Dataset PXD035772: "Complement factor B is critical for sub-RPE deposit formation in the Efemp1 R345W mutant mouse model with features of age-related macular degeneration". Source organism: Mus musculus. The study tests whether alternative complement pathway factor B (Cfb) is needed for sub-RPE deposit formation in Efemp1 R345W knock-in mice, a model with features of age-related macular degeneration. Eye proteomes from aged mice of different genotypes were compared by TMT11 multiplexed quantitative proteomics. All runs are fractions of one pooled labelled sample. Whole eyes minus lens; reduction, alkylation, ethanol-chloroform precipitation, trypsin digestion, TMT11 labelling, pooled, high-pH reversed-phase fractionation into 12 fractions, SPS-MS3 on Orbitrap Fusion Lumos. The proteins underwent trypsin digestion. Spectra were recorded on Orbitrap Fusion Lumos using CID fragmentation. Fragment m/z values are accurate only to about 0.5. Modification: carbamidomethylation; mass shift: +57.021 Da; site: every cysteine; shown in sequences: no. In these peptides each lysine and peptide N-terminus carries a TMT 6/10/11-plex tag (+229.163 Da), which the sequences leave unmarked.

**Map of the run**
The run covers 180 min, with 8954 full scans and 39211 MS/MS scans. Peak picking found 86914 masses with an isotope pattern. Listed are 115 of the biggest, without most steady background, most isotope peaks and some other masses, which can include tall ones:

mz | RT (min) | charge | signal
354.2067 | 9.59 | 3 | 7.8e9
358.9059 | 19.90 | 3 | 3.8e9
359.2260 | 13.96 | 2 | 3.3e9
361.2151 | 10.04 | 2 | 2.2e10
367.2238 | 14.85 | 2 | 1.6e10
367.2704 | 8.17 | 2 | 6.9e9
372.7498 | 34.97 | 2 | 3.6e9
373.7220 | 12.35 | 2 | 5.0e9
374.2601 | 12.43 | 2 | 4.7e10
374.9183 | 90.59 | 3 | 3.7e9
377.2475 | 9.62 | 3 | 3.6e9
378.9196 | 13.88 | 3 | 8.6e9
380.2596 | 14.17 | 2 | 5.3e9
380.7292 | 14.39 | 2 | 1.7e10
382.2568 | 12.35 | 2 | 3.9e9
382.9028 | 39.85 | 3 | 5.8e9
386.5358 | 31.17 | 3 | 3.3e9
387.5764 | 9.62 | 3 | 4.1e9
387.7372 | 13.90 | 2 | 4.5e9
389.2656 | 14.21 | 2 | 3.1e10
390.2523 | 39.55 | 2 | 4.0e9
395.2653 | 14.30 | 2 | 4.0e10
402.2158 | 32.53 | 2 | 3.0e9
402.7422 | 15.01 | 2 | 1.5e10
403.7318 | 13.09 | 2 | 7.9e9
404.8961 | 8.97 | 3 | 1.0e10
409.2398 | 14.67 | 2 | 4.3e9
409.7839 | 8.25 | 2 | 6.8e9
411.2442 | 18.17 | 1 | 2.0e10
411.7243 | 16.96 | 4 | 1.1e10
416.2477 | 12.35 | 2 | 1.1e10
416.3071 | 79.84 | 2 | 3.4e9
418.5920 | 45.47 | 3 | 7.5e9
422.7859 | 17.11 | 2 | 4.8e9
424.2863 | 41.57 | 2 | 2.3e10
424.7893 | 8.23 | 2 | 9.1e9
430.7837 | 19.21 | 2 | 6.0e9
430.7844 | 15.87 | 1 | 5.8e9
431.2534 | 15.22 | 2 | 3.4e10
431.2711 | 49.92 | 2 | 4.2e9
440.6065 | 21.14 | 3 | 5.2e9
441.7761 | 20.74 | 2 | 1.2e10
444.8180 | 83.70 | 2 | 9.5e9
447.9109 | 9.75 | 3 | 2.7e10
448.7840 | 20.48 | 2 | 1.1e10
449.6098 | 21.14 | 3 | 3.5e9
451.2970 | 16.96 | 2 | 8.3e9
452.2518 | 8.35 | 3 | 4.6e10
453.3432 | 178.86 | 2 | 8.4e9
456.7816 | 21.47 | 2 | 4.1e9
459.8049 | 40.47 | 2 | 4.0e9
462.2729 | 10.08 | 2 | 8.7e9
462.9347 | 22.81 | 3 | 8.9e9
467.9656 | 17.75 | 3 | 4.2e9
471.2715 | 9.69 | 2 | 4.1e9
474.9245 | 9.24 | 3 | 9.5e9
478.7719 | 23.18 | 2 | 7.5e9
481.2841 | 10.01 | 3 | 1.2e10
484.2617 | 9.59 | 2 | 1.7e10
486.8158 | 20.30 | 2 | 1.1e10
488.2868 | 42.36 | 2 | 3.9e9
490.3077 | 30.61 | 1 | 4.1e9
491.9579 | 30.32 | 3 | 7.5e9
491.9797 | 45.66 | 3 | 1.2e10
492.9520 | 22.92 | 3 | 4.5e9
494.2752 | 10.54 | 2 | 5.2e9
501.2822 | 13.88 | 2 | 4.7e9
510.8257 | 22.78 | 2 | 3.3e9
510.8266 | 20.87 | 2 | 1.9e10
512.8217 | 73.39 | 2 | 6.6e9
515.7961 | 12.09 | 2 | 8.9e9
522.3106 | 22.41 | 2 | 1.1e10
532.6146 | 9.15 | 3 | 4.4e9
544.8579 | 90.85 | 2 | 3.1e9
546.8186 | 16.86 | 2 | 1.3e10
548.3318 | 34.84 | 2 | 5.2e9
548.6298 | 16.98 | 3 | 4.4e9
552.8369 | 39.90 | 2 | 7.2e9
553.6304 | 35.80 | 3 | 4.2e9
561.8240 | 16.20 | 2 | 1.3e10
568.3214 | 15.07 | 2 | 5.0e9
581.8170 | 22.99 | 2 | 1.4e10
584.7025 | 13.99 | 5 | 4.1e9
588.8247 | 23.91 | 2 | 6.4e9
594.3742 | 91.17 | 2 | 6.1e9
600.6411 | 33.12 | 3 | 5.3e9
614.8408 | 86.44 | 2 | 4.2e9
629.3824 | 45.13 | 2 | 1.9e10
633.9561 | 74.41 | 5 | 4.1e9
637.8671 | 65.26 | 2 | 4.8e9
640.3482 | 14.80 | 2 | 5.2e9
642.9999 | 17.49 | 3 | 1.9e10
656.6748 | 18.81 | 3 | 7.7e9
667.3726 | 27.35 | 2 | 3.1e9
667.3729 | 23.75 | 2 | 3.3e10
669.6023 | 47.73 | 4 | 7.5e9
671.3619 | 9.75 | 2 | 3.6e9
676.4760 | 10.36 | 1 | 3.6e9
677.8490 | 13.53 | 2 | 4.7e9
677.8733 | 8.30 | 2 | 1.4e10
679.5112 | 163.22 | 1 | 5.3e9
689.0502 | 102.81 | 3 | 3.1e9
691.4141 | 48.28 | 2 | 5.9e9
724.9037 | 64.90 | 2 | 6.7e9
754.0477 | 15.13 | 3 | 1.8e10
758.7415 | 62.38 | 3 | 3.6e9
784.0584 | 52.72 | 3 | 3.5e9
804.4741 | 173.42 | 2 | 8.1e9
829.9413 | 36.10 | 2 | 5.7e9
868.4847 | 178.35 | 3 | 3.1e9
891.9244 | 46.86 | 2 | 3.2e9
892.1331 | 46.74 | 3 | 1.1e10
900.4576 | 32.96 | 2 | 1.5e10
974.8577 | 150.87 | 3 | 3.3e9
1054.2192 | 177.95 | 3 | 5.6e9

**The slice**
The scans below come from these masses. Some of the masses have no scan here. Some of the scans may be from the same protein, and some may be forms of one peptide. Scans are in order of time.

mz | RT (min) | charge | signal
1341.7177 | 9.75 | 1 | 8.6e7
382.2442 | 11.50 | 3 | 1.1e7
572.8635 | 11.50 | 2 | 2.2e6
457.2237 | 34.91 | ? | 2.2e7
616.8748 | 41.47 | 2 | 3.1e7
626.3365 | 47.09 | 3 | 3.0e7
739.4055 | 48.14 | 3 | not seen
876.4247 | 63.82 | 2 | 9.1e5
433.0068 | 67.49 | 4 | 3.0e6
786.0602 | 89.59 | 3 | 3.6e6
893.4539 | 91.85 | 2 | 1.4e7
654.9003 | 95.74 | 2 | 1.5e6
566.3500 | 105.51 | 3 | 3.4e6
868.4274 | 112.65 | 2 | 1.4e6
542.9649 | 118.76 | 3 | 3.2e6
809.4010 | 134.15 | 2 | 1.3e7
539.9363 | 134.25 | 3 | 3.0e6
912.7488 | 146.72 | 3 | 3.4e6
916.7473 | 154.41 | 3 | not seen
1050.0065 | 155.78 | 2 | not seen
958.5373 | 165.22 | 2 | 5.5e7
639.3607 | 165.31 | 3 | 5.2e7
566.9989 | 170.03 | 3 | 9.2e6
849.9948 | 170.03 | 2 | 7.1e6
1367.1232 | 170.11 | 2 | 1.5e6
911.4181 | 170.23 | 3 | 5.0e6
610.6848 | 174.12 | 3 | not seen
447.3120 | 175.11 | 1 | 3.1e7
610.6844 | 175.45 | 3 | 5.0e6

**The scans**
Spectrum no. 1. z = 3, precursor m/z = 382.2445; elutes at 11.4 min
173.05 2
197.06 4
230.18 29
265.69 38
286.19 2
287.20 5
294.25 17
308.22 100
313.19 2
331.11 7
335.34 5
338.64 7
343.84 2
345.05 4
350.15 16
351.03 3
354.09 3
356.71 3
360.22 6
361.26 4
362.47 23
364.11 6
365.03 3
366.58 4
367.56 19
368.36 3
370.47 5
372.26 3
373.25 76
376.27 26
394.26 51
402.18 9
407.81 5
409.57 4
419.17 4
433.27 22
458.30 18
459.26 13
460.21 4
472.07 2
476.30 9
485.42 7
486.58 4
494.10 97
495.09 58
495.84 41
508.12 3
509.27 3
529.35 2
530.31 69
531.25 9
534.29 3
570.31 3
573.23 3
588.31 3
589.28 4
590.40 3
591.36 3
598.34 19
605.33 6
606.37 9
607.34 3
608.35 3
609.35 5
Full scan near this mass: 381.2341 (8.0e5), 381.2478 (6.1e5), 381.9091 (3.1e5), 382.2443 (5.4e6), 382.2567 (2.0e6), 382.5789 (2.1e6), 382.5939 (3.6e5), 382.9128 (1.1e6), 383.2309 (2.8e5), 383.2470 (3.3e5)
Ranking: {"TAGRPGK": 0.99}
From: Transcriptional repressor p66-beta (Gatad2b, Q8VHR5)
Annotated peaks:
b4++: 308.22
y3: 530.31
y3++: 265.69
y1: 376.27
y2: 433.27
b4-NH3: 598.34
b2: 402.18
y3 iso1: 531.25
b1: 331.11
y5++: 372.26

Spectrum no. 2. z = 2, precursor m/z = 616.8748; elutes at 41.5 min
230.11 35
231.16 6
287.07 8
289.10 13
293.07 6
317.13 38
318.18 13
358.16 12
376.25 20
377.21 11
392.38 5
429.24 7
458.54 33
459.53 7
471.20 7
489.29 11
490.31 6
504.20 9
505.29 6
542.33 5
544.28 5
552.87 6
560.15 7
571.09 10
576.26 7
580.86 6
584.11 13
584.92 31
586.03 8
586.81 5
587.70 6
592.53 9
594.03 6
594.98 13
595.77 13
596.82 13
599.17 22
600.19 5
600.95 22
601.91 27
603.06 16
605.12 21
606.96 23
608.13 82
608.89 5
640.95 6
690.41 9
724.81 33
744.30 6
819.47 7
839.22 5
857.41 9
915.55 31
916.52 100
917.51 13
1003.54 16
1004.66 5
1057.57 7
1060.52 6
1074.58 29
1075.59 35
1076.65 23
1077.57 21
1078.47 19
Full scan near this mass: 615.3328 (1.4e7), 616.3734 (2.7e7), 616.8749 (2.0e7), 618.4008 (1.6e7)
Ranking: no confident match

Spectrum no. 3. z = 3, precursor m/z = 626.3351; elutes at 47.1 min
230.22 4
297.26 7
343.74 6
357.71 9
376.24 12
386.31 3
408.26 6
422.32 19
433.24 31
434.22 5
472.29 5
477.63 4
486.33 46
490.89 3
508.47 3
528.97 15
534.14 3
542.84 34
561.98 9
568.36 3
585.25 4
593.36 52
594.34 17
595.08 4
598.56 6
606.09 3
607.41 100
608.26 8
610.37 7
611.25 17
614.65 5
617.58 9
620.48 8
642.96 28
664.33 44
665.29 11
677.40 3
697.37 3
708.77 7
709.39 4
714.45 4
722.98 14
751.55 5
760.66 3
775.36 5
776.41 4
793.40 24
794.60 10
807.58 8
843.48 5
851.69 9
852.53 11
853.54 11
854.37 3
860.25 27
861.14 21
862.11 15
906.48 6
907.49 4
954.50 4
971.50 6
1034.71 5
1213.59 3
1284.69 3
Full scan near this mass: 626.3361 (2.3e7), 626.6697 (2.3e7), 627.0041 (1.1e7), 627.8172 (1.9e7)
Ranking: {"RQAEEQLEACGK": 0.99}
From: Plasmalemma vesicle associated protein (Plvap, G3X924)
Annotated peaks:
b8++: 607.41
y3: 593.36
a2 or b6++: 486.33
y4: 664.33
b7++: 542.84
y2: 433.24
b9++: 642.96
y5: 793.40
b5++: 422.32
y3 iso1: 594.34
b10++: 722.98
y1: 376.24
y4 iso1: 665.29
y5 iso1: 794.60
b4++: 357.71
precursor-H2O+++: 620.48
y3++: 297.26
b6: 971.50
y6: 906.48
y2 iso1: 434.22
y5-H2O: 775.36
b11++: 751.55
b5: 843.48
b6-NH3: 954.50
b3: 585.25
b4: 714.45
y6 iso1: 907.49
b4-NH3: 697.37
b8: 1213.59
b1: 386.31
b3-NH3: 568.36
b9: 1284.69

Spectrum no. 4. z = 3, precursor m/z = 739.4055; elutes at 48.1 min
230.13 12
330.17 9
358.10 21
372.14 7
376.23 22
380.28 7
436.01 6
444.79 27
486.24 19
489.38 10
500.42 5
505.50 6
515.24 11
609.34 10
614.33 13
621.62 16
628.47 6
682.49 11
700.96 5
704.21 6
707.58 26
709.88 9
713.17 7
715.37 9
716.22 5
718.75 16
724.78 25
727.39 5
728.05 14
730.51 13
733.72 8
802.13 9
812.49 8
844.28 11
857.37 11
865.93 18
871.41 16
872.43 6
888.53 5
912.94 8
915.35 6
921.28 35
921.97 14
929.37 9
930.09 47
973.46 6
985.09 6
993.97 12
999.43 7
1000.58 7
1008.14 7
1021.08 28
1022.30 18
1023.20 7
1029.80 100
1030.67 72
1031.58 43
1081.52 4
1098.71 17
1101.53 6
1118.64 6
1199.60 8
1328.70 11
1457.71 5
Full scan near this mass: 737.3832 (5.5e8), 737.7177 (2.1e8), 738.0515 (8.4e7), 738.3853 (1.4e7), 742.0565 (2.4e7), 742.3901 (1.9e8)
Ranking: {"QQQEQQVTEENLRK": 0.99}
From: Plasmalemma vesicle associated protein (Plvap, G3X924)
Annotated peaks:
y13++: 930.09
b13++: 921.28
y5++: 444.79
y1: 376.23
b1: 358.10
b2: 486.24
y12++: 865.93
b5: 871.41
b3: 614.33
b9 or y9-NH3: 1328.70
y2-NH3: 515.24
y8++: 609.34
a4: 715.37
a1: 330.17
y11++: 802.13
precursor-H2O+++: 733.72
b8: 1199.60
b4++: 372.14
b6: 999.43
y4++: 380.28
b5 iso1: 872.43
y3-NH3: 628.47
y7: 1118.64
b10: 1457.71
y5: 888.53
b7-NH3: 1081.52

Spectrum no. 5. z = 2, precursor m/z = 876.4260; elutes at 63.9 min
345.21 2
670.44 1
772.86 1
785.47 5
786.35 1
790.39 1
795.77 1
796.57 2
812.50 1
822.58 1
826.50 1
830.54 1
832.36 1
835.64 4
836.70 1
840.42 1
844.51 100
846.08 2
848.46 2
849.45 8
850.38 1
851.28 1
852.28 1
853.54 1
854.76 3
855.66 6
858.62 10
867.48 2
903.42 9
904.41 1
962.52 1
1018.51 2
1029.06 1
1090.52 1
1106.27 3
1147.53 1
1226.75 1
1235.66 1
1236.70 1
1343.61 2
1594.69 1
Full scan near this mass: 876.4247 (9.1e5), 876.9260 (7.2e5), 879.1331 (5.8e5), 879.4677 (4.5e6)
Ranking: {"DM(ox)IEDIQQAGSGSR": 0.90}
From: Caspase-9 (Casp9, Q8C3Q9)
Annotated peaks:
y9: 903.42
b5: 849.45
precursor-H2O++: 867.48
b5 iso1: 850.38
y9 iso1: 904.41
b7: 1090.52

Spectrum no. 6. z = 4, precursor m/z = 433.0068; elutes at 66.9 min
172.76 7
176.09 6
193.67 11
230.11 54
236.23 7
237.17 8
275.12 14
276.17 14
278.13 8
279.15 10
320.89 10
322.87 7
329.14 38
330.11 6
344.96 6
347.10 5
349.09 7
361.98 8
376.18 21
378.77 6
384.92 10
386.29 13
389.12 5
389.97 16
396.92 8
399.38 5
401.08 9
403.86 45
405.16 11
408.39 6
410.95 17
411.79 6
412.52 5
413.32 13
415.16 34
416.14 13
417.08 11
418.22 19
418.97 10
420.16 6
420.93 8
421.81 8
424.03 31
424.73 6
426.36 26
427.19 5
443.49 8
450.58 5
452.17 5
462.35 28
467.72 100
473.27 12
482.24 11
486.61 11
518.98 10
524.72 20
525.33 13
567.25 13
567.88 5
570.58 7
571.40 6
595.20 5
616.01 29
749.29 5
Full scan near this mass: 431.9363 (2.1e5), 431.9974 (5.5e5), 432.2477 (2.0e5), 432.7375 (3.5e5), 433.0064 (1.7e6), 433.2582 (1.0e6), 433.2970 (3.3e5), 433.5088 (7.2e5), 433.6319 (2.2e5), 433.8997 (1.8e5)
Ranking: {"RLPPLPPREDGPR": 0.98}
From: Protein CREG1 (Creg1, O88668)
Annotated peaks:
b10+++: 467.72
b5++: 403.86
y3: 329.14
y11++: 616.01
y8++: 462.35
b1: 386.29
y10++: 567.25
b1++: 193.67
b2-NH3: 482.24
y9++: 518.98
b6-H2O++: 443.49

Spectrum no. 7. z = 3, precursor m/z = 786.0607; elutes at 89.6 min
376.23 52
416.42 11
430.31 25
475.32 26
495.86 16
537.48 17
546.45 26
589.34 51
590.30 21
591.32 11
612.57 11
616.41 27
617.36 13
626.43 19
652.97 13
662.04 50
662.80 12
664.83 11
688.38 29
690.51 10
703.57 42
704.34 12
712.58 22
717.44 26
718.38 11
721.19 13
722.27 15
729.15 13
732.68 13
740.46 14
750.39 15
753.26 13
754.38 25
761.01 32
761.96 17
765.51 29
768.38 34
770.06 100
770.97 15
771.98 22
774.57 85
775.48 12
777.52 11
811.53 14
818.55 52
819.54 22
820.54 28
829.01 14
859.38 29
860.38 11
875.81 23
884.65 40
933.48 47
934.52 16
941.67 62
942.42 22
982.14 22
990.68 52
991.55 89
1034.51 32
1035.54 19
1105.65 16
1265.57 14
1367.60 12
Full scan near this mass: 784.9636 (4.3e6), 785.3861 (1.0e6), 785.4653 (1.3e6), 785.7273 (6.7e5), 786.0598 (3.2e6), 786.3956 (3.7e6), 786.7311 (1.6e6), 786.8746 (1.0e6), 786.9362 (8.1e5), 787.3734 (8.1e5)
Ranking: {"EIYSHMTCATDTQNVK": 0.99}
From: Guanine nucleotide-binding protein G(t) subunit alpha-1 (Gnat1, P20612) (or a close relative)
Annotated peaks:
b11++: 770.06
b14++: 941.67
y1: 376.23
y5: 818.55
y3: 589.34
b9++: 662.04
y6: 933.48
b13++: 884.65
b11-H2O++: 761.01
y7: 1034.51
b5: 859.38
b12++: 820.54
y4: 717.44
y2: 475.32
b7++: 546.45
b5++: 430.31
y5 iso1: 819.54
b15-H2O++: 982.14
b10++: 712.58
y3 iso1: 590.30
y7 iso1: 1035.54
b8++: 626.43
b6++: 495.86
y8: 1105.65
y6 iso1: 934.52
b4: 722.27
b12-H2O++: 811.53
y11-H2O++: 740.46
y9: 1265.57
b9-H2O++: 652.97
y4 iso1: 718.38
b5 iso1: 860.38

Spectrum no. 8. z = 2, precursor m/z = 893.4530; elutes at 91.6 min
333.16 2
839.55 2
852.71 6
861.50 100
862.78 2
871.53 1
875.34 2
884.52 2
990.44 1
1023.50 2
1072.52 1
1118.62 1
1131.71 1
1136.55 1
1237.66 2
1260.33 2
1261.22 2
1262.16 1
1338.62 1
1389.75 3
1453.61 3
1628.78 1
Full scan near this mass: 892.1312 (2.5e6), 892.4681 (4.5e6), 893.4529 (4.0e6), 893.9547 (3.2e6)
Ranking: {"AM(ox)TTLNIQYGDSAR": 0.90}
From: Guanine nucleotide-binding protein G(t) subunit alpha-1 (Gnat1, P20612)
Annotated peaks:
b11: 1453.61
y3: 333.16
b7: 990.44

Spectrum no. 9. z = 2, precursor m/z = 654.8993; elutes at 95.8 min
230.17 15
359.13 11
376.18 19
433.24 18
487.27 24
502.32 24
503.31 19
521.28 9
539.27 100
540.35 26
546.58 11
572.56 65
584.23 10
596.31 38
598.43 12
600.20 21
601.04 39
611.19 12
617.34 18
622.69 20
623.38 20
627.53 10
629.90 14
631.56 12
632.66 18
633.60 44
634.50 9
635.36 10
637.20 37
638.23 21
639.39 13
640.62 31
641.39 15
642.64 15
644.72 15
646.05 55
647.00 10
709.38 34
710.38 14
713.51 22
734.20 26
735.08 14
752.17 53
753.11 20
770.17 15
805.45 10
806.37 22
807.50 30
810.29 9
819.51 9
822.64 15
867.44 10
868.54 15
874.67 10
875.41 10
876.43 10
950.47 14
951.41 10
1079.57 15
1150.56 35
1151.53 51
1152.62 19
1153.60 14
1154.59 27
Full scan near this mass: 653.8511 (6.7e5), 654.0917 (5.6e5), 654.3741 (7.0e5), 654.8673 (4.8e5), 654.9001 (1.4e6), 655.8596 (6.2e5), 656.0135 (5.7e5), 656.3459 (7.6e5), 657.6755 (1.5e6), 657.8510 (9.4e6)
Ranking: {"EQIIYGK": 0.99}
From: Growth/differentiation factor 8 (Mstn, O08689)
Annotated peaks:
precursor-H2O++: 646.05
y3: 596.31
y4: 709.38
b2: 487.27
b4: 713.51
b3: 600.20
y1: 376.18
y2: 433.24
y6: 950.47
y4 iso1: 710.38
b1: 359.13
y5-NH3: 805.45
b5: 876.43
y6 iso1: 951.41

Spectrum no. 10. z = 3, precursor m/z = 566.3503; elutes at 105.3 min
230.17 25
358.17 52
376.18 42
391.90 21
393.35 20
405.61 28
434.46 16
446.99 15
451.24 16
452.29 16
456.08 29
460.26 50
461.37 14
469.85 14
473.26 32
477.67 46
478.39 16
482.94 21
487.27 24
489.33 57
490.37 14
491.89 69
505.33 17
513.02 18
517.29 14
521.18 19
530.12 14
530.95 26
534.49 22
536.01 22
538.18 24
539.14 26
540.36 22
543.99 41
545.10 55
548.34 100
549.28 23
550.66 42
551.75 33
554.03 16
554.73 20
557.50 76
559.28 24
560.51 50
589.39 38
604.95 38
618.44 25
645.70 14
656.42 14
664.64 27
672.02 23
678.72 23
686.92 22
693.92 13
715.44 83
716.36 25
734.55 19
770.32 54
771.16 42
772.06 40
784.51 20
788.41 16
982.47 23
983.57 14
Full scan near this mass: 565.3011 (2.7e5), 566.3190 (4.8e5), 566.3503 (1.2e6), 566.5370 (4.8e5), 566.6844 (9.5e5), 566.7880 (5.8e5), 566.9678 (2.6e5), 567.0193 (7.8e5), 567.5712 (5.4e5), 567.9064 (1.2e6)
Ranking: {"VRVPETAPELK": 0.99}
From: E3 ubiquitin-protein ligase UBR3 (Ubr3, Q5U430)
Annotated peaks:
y4: 715.44
y8++: 557.50
b7++: 491.89
y2: 489.33
y1-H2O or y4++: 358.17
precursor-H2O+++: 560.51
y1: 376.18
b9++: 604.95
b5++: 405.61
y3: 618.44
y4 iso1: 716.36
b7: 982.47
b7-H2O++: 482.94
y2 iso1: 490.37
b7 iso1: 983.57

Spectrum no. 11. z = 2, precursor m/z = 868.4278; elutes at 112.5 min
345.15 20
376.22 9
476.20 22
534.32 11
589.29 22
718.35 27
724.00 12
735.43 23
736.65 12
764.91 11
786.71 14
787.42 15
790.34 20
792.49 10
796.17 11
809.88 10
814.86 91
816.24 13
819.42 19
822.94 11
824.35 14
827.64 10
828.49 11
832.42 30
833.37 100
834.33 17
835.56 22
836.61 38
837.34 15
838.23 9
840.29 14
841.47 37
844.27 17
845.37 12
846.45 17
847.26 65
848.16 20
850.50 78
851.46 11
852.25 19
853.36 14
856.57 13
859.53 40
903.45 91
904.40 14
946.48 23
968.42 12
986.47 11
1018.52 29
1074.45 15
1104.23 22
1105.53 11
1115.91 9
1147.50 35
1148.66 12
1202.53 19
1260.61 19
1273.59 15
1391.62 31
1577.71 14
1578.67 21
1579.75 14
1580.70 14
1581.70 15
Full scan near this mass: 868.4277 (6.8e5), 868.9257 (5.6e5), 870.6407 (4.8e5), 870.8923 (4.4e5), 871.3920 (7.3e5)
Relative to scan 5, the neutral mass is about 16.00 Da lighter. Shared peaks include scan 5's y9. Shifted by that mass: that scan's b5 to 833.37, b7 to 1074.45.
Ranking: {"DMIEDIQQAGSGSR": 0.99}
From: Caspase-9 (Casp9, Q8C3Q9)
Annotated peaks:
b5: 833.37
y9: 903.45
precursor-H2O++: 859.53
y11: 1147.50
y13: 1391.62
y10: 1018.52
b4: 718.35
b6: 946.48
b2: 476.20
b3: 589.29
y8: 790.34
b1: 345.15
y12: 1260.61
b8: 1202.53
b5 iso1: 834.33
b7: 1074.45
b9: 1273.59
y9 iso1: 904.40
y11 iso1: 1148.66
y6: 534.32

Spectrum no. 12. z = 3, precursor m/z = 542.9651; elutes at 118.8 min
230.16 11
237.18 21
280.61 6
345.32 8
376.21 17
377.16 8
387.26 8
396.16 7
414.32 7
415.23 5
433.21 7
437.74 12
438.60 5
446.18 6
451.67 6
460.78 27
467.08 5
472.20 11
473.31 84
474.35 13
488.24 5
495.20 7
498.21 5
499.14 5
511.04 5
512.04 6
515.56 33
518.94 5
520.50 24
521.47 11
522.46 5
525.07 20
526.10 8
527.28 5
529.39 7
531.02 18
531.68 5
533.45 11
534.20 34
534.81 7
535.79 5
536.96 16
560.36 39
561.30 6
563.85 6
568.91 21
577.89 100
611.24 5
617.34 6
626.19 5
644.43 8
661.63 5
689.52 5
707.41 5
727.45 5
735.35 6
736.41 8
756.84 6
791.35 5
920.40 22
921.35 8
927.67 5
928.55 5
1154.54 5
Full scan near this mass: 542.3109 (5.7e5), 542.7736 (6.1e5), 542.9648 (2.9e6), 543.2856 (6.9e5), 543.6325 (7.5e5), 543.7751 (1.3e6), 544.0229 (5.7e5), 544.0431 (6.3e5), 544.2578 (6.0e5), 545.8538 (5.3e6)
Ranking: {"LEATM(ox)EFSPK": 0.99}
From: Integrin alpha-M (Itgam, P05555)
Annotated peaks:
b8++: 577.89
y2: 473.31
y3: 560.36
b7++: 534.20
b6++: 460.78
b6: 920.40
b8-H2O++: 568.91
y2++: 237.18
y1: 376.21
precursor-H2O+++: 536.96
y2 iso1: 474.35
b2: 472.20
b5-H2O++: 387.26
b6 iso1: 921.35
b4: 644.43
b5++: 396.16
y3 iso1: 561.30
b6-H2O++: 451.67
y3++: 280.61
y4: 707.41
b5: 791.35
b8: 1154.54

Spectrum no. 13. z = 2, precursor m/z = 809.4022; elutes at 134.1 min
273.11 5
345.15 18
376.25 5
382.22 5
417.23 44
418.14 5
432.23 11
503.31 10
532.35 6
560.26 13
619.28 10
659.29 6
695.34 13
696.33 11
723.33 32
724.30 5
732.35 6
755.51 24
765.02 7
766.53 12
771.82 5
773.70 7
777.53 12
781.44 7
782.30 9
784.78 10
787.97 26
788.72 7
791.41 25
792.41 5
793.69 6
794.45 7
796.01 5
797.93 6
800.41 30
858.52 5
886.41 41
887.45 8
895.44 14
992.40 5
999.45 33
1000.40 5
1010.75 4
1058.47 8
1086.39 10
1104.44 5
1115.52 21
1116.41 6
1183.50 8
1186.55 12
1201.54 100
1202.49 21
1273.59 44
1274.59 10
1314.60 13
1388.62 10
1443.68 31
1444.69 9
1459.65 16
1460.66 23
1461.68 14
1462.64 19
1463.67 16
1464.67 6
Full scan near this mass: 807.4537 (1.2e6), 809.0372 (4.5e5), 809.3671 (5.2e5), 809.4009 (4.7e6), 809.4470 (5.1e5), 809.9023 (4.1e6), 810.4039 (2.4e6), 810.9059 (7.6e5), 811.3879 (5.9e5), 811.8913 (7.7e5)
Ranking: {"DSAGYYLSDLER": 0.99}
From: Guanine nucleotide-binding protein G(t) subunit alpha-1 (Gnat1, P20612)
Annotated peaks:
b9: 1201.54
y11: 1273.59
y3: 417.23
b6: 886.41
b7: 999.45
b5: 723.33
b11: 1443.68
precursor-H2O++: 800.41
y9: 1115.52
b9 iso1: 1202.49
b1: 345.15
y7: 895.44
b4: 560.26
a5: 695.34
b10: 1314.60
y10: 1186.55
b2: 432.23
b8: 1086.39
b3: 503.31
y5: 619.28
y11 iso1: 1274.59
b11 iso1: 1444.69
y8: 1058.47
b9-H2O: 1183.50
b6 iso1: 887.45
y6: 732.35
y9 iso1: 1116.41
b5 iso1: 724.30
b7 iso1: 1000.40
y3 iso1: 418.14

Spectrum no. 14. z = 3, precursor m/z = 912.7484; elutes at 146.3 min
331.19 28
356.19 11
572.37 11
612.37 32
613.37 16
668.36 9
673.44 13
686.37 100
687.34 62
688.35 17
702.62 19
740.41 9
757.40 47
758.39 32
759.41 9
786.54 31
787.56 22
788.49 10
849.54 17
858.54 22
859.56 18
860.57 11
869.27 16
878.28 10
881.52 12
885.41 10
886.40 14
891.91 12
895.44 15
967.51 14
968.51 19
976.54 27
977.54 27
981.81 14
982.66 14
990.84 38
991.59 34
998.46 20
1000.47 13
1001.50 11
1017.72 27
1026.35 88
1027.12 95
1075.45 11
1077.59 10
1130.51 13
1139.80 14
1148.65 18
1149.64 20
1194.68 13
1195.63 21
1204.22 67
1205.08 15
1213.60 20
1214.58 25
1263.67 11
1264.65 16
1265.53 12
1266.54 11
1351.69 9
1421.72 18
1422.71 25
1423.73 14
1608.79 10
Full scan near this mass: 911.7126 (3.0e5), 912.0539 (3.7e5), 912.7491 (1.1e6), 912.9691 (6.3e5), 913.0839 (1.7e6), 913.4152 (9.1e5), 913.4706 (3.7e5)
Ranking: {"DNLTLW(kyn)TADSAGEEGGEAPEEPQS": 0.90}
From: 14-3-3 protein sigma (Sfn, O70456)
Annotated peaks:
y6: 686.37
b18++: 1026.35
y7: 757.40
b17++: 990.84
b5: 786.54
y3: 331.19
b6: 976.54
b11: 1421.72
b8: 1148.65
y8: 886.40
y10: 1000.47
b21-H2O++: 1194.68
b4: 673.44
b3: 572.37
b9: 1263.67
b7: 1077.59
y6-H2O: 668.36

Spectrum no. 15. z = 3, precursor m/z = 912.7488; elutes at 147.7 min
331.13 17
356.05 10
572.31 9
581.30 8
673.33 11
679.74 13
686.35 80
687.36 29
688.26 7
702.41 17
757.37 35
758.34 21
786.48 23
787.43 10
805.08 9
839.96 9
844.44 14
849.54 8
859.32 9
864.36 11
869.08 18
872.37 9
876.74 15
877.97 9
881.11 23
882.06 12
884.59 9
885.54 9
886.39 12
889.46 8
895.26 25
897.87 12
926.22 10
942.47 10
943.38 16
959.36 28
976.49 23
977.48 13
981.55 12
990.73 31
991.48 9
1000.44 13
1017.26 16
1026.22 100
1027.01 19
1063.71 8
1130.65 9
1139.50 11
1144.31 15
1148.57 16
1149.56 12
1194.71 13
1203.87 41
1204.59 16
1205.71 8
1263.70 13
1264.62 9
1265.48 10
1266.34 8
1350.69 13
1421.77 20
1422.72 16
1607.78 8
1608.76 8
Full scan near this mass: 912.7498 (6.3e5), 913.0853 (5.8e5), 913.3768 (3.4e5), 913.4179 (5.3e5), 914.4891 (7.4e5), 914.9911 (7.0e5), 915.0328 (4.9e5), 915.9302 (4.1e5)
The same precursor as scan 14. The peaks in common include scan 14's b11, b17++, b18++, y3, y6, y7, y8 and y10.
Ranking: {"DNLTLW(kyn)TADSAGEEGGEAPEEPQS": 0.90}
From: 14-3-3 protein sigma (Sfn, O70456)
Annotated peaks:
b18++: 1026.22
y6: 686.35
b21++: 1203.87
y7: 757.37
b17++: 990.73
y6 iso1: 687.36
b5: 786.48
b6: 976.49
y7 iso1: 758.34
b11: 1421.77
b14++: 869.08
y3: 331.13
b11 iso1: 1422.72
y9: 943.38
b8: 1148.57
y10: 1000.44
b21-H2O++: 1194.71
b9: 1263.70
b10: 1350.69
b6 iso1: 977.48
b17-H2O++: 981.55
b8 iso1: 1149.56
y8: 886.39
b4: 673.33
b16++: 926.22
b5 iso1: 787.43
b3: 572.31
b9 iso1: 1264.62
b13 iso1: 1608.76
b13: 1607.78

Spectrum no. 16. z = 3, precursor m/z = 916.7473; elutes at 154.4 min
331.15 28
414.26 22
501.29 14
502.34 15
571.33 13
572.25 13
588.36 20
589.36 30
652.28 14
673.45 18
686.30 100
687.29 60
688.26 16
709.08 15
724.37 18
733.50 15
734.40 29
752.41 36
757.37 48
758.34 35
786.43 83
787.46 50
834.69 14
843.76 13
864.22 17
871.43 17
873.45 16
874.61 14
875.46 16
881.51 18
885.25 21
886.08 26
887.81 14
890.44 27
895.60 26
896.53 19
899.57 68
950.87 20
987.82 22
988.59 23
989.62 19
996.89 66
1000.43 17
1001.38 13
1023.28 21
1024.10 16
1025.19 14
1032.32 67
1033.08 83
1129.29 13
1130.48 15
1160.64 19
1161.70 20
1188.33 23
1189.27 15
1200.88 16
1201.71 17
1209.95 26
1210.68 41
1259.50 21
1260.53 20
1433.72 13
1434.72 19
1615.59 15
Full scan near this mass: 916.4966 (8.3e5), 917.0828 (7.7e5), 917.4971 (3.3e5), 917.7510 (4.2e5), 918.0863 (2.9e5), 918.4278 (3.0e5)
Compared with scan 15, the neutral mass is about 12.00 Da heavier. Recurring here: scan 15's b4, b5, y3, y6, y7 and y10. Shifted by that mass, divided by the ion's charge: that scan's b6 to 988.59, b8 to 1160.64, b11 to 1433.72, b17++ to 996.89, b18++ to 1032.32.
Ranking: {"DNLTLW(ox)TADSAGEEGGEAPEEPQS": 0.85}
From: 14-3-3 protein sigma (Sfn, O70456)
Annotated peaks:
y6: 686.30
b5: 786.43
b18++: 1032.32
b17++: 996.89
b5 iso1: 787.46
y7: 757.37
y5: 589.36
y3: 331.15
b6: 988.59
b8: 1160.64
b4: 673.45
y10: 1000.43
y5-H2O: 571.33
y10 iso1: 1001.38
b11: 1433.72

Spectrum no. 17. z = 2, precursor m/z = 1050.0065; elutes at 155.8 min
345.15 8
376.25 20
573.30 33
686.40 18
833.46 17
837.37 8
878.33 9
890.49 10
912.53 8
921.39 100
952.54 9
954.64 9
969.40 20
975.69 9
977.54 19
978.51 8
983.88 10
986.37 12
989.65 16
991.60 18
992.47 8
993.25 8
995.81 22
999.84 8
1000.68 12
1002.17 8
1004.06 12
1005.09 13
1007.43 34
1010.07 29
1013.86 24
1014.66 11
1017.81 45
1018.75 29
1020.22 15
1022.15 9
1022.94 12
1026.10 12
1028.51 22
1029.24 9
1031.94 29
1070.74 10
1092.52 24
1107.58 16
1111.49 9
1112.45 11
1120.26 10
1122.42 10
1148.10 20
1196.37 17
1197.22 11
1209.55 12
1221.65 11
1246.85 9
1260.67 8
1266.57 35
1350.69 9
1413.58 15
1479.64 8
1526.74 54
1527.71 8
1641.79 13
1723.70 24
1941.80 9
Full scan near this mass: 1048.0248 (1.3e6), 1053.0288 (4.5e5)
Ranking: {"DIDLFGSDEEEEDK": 0.99}
From: Elongation factor 1-delta (Eef1d, P57776)
Annotated peaks:
y11: 1526.74
y9: 1266.57
y6: 1007.43
b3: 573.30
b8: 1092.52
b13: 1723.70
y1: 376.25
b7: 977.54
b4: 686.40
b5: 833.46
y10: 1413.58
y12: 1641.79
y8: 1209.55
b9: 1221.65
y7: 1122.42
b6: 890.49
y5: 878.33
b10: 1350.69
b11: 1479.64
b7 iso1: 978.51
y11 iso1: 1527.71
b1: 345.15

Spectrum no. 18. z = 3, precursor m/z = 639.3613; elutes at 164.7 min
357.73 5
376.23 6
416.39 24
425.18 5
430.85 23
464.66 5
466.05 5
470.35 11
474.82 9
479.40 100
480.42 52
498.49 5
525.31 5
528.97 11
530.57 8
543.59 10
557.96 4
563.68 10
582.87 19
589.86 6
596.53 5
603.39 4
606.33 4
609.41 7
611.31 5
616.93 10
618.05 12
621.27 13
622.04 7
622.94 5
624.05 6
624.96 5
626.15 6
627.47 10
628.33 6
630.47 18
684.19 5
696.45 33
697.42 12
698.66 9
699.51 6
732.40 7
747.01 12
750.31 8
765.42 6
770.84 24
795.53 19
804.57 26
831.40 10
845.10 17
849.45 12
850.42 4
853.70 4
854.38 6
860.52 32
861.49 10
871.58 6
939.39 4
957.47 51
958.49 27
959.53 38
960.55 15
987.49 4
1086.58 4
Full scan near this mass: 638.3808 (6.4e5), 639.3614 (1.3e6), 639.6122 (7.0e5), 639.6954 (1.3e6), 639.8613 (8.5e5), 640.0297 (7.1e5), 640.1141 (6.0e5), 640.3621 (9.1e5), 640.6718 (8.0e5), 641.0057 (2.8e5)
Ranking: {"LVTPGYVPTEQDVLR": 0.90}
From: Guanine nucleotide-binding protein G(t) subunit alpha-1 (Gnat1, P20612)
Annotated peaks:
y8++: 479.40
y8: 957.47
b7: 959.53
b6 or y7: 860.52
y8 iso1: 958.49
y7++: 430.85
y5: 630.47
b7 iso1: 960.55
y8-H2O++: 470.35
y9++ or b8++: 528.97
b14++: 871.58
b12++: 765.42
b3-H2O: 525.31

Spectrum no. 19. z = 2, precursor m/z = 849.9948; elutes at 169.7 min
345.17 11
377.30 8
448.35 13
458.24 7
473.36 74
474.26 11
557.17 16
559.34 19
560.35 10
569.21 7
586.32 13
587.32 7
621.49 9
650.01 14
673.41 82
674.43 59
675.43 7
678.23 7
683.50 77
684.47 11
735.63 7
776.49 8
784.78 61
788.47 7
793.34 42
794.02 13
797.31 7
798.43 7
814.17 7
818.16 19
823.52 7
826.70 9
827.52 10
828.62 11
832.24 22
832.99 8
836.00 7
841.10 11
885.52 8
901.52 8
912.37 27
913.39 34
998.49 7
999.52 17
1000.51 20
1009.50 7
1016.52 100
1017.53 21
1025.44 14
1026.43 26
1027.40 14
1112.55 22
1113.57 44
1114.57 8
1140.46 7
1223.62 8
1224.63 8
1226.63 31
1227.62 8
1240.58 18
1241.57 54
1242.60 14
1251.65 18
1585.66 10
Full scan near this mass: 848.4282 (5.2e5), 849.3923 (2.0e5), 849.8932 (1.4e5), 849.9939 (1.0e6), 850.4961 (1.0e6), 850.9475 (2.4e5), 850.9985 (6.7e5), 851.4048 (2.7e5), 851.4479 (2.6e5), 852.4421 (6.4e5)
Ranking: {"FAPENLDPIPK": 0.99}
From: Inter-alpha-trypsin inhibitor heavy chain H2 (Itih2, Q61703)
Annotated peaks:
b7: 1016.52
y4: 683.50
y2: 473.36
b8: 1113.57
b9: 1226.63
b7 iso1: 1017.53
y9: 1251.65
b7-NH3: 999.52
y3: 586.32
b2: 448.35
y2 iso1: 474.26
precursor-H2O++: 841.10
y4 iso1: 684.47
b8 iso1: 1114.57
b6: 901.52
b9 iso1: 1227.62
b1: 377.30
y5: 798.43
b7-H2O: 998.49
b5: 788.47

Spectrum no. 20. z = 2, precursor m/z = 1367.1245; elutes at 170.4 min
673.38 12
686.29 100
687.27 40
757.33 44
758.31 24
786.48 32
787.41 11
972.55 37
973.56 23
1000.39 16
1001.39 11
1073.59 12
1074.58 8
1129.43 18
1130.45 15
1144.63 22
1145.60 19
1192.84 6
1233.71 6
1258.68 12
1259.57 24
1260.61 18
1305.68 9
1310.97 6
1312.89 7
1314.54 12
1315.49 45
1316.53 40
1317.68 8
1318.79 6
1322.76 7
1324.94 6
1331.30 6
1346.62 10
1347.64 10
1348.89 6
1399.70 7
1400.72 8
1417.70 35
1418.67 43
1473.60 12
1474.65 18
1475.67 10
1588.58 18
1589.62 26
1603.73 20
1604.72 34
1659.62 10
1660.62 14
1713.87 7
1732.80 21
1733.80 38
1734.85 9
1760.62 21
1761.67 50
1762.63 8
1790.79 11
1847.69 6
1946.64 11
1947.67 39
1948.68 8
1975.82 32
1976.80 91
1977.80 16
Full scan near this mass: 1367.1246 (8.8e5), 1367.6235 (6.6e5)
Ranking: {"DNLTLWTADSAGEEGGEAPEEPQS selected as M+1": 0.99}
From: 14-3-3 protein sigma (Sfn, O70456)
Annotated peaks:
y6: 686.29
y13: 1315.49
y7: 757.33
y6 iso1: 687.27
y13 iso1: 1316.53
b6: 972.55
b11: 1417.70
b5: 786.48
b17: 1975.82
b9: 1259.57
y7 iso1: 758.31
b6 iso1: 973.56
b8: 1144.63
y18: 1760.62
b14: 1732.80
b13: 1603.73
b8 iso1: 1145.60
b12: 1474.65
y11: 1129.43
y16: 1588.58
b9 iso1: 1260.61
y10: 1000.39
y11 iso1: 1130.45
b7: 1073.59
b4: 673.38
y15: 1473.60
y12: 1258.68
b5 iso1: 787.41
y19: 1946.64
y10 iso1: 1001.39
b10 iso1: 1347.64
y17: 1659.62
b10: 1346.62
b12 iso1: 1475.67
b7 iso1: 1074.58
b11-NH3: 1400.72
b11-H2O: 1399.70

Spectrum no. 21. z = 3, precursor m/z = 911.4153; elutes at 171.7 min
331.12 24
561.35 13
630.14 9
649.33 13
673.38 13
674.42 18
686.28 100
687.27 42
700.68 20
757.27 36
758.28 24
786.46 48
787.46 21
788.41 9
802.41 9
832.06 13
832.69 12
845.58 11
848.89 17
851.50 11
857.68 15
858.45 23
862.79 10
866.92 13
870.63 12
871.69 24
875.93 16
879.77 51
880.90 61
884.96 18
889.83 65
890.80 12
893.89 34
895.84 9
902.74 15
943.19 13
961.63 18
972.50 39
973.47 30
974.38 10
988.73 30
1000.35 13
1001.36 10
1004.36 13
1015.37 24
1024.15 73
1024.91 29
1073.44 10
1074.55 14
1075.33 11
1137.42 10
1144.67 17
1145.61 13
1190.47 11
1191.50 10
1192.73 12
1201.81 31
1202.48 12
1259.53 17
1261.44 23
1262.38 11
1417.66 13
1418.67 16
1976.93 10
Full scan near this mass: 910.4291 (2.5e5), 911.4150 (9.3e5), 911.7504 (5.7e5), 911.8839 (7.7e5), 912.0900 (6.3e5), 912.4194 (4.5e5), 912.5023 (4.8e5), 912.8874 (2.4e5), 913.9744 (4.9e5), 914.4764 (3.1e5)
Relative to scan 14, the neutral mass is about 4.00 Da lighter. Recurring here: that scan's b4, b5, y3, y6, y7 and y10. Shifted by that mass: scan 14's b6 to 972.50, b7 to 1073.44, b8 to 1144.67, b9 to 1259.53, b11 to 1417.66.
Ranking: {"DNLTLWTADSAGEEGGEAPEEPQS": 0.99}
From: 14-3-3 protein sigma (Sfn, O70456)
Annotated peaks:
y6: 686.28
b18++: 1024.15
b5: 786.46
y6 iso1: 687.27
b6: 972.50
y7: 757.27
b21++: 1201.81
b17++: 988.73
b6 iso1: 973.47
y3: 331.12
b5 iso1: 787.46
b9: 1259.53
b8: 1144.67
b11: 1417.66
b8 iso1: 1145.61
y10: 1000.35
b4: 673.38
b14++: 866.92
b21-H2O++: 1192.73
b20++ or y22++: 1137.42
b7: 1073.44
y10 iso1: 1001.36
b13++: 802.41
b15++: 895.84

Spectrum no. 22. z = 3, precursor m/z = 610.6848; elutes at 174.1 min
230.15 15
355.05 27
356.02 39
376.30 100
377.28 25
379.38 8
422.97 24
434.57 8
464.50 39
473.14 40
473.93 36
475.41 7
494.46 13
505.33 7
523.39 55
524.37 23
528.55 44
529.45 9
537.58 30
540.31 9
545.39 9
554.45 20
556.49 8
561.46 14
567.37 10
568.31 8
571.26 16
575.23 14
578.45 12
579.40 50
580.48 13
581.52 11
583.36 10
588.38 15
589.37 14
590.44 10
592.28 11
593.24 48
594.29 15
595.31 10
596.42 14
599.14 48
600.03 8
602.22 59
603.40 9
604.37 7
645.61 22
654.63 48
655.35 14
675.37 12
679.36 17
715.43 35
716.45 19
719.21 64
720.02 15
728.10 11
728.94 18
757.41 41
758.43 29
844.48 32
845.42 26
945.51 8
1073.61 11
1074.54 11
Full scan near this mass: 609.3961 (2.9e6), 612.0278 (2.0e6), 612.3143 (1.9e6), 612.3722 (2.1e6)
Ranking: {"TTGIIETQFSFK": 0.99}
From: Guanine nucleotide-binding protein G(t) subunit alpha-1 (Gnat1, P20612) (or a close relative)
Annotated peaks:
y1: 376.30
b4 or b9-H2O++: 602.22
y2: 523.39
b10++: 654.63
b8-H2O++: 528.55
y4: 757.41
b7++: 473.14
b7-H2O++: 464.50
b5: 715.43
b6: 844.48
b8++: 537.58
y1 iso1: 377.28
b6++: 422.97
y2 iso1: 524.37
b5 iso1: 716.45
b11++: 728.10
b8: 1073.61
y4++: 379.38
b7: 945.51
y2-H2O: 505.33

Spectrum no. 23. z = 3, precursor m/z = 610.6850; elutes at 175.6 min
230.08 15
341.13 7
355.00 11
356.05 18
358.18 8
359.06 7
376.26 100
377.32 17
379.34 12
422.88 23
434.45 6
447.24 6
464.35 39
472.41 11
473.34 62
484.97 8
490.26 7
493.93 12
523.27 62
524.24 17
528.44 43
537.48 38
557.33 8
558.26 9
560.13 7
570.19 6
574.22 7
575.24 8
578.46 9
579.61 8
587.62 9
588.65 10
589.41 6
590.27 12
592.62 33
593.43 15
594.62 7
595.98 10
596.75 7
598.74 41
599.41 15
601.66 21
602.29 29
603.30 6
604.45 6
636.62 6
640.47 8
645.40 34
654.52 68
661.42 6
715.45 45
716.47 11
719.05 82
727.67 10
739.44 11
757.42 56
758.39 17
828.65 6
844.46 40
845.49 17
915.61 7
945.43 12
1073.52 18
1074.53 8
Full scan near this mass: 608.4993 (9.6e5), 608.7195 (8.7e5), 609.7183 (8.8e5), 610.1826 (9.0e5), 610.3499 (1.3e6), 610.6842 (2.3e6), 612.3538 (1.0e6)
Same precursor as scan 22. Shared peaks include scan 22's b7++, b8, b8++, b10++, y1, y2, y4 and y4++.
Ranking: {"TTGIIETQFSFK": 0.99}
From: Guanine nucleotide-binding protein G(t) subunit alpha-1 (Gnat1, P20612) (or a close relative)
Annotated peaks:
y1: 376.26
b11-H2O++: 719.05
b10++: 654.52
b7++: 473.34
y2: 523.27
y4: 757.42
b5: 715.45
b8-H2O++: 528.44
b6: 844.46
b7-H2O++: 464.35
b8++: 537.48
b10-H2O++: 645.40
b4: 602.29
b6++: 422.88
b8: 1073.52
y1 iso1: 377.32
y4 iso1: 758.39
y2 iso1: 524.24
b6 iso1: 845.49
y6++: 493.93
y4++: 379.34
b7: 945.43
y4-H2O: 739.44
b5 iso1: 716.47
y7++: 558.26
y6-H2O++: 484.97
b8 iso1: 1074.53
b4 iso1: 603.30

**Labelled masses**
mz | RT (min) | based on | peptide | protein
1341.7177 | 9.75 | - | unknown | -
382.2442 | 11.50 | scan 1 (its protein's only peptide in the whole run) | TAGRPGK | Gatad2b (rests on one peptide)
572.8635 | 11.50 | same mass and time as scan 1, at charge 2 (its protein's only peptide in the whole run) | TAGRPGK | Gatad2b (rests on one peptide)
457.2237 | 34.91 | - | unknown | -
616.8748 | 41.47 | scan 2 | unknown | -
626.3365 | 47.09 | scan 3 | RQAEEQLEACGK | Plvap
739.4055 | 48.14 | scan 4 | QQQEQQVTEENLRK | Plvap
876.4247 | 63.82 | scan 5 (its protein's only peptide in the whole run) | DM(ox)IEDIQQAGSGSR | Casp9 (rests on one peptide)
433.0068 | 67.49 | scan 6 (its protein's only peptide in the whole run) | RLPPLPPREDGPR | Creg1 (rests on one peptide)
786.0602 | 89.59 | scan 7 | EIYSHMTCATDTQNVK | Gnat1 (or a close relative)
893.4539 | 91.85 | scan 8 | AM(ox)TTLNIQYGDSAR | Gnat1
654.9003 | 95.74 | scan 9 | EQIIYGK | Mstn
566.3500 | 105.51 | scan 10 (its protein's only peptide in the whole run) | VRVPETAPELK | Ubr3 (rests on one peptide)
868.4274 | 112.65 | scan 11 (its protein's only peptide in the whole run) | DMIEDIQQAGSGSR | Casp9 (rests on one peptide)
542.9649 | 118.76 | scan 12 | LEATM(ox)EFSPK | Itgam
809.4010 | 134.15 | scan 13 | DSAGYYLSDLER | Gnat1
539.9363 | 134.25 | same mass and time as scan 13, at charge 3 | DSAGYYLSDLER | Gnat1
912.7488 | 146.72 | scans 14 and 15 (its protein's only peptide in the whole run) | DNLTLW(kyn)TADSAGEEGGEAPEEPQS | Sfn (rests on one peptide)
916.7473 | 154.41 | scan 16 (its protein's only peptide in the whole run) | DNLTLW(ox)TADSAGEEGGEAPEEPQS | Sfn (rests on one peptide)
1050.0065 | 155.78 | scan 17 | DIDLFGSDEEEEDK | Eef1d
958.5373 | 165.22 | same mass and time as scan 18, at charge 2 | LVTPGYVPTEQDVLR | Gnat1
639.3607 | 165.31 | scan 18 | LVTPGYVPTEQDVLR | Gnat1
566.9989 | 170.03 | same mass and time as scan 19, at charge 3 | FAPENLDPIPK | Itih2
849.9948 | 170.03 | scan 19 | FAPENLDPIPK | Itih2
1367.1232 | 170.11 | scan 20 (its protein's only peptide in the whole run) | DNLTLWTADSAGEEGGEAPEEPQS selected as M+1 | Sfn (rests on one peptide)
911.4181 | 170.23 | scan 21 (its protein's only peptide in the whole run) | DNLTLWTADSAGEEGGEAPEEPQS | Sfn (rests on one peptide)
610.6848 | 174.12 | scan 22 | TTGIIETQFSFK | Gnat1 (or a close relative)
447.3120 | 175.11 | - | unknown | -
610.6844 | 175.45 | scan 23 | TTGIIETQFSFK | Gnat1 (or a close relative)

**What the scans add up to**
- Scans 3 and 4: 2 peptides of Plasmalemma vesicle associated protein (Plvap, G3X924). These scans cover residues 190-201 and 206-219 of its 438 residues.
- Scans 7, 8, 13, 18, 22 and 23: 5 peptides of Guanine nucleotide-binding protein G(t) subunit alpha-1 (Gnat1, P20612). These scans cover residues 83-96, 146-172, 177-188 and 314-329 of its 350 residues. 2 of the peptides could also come from a close relative.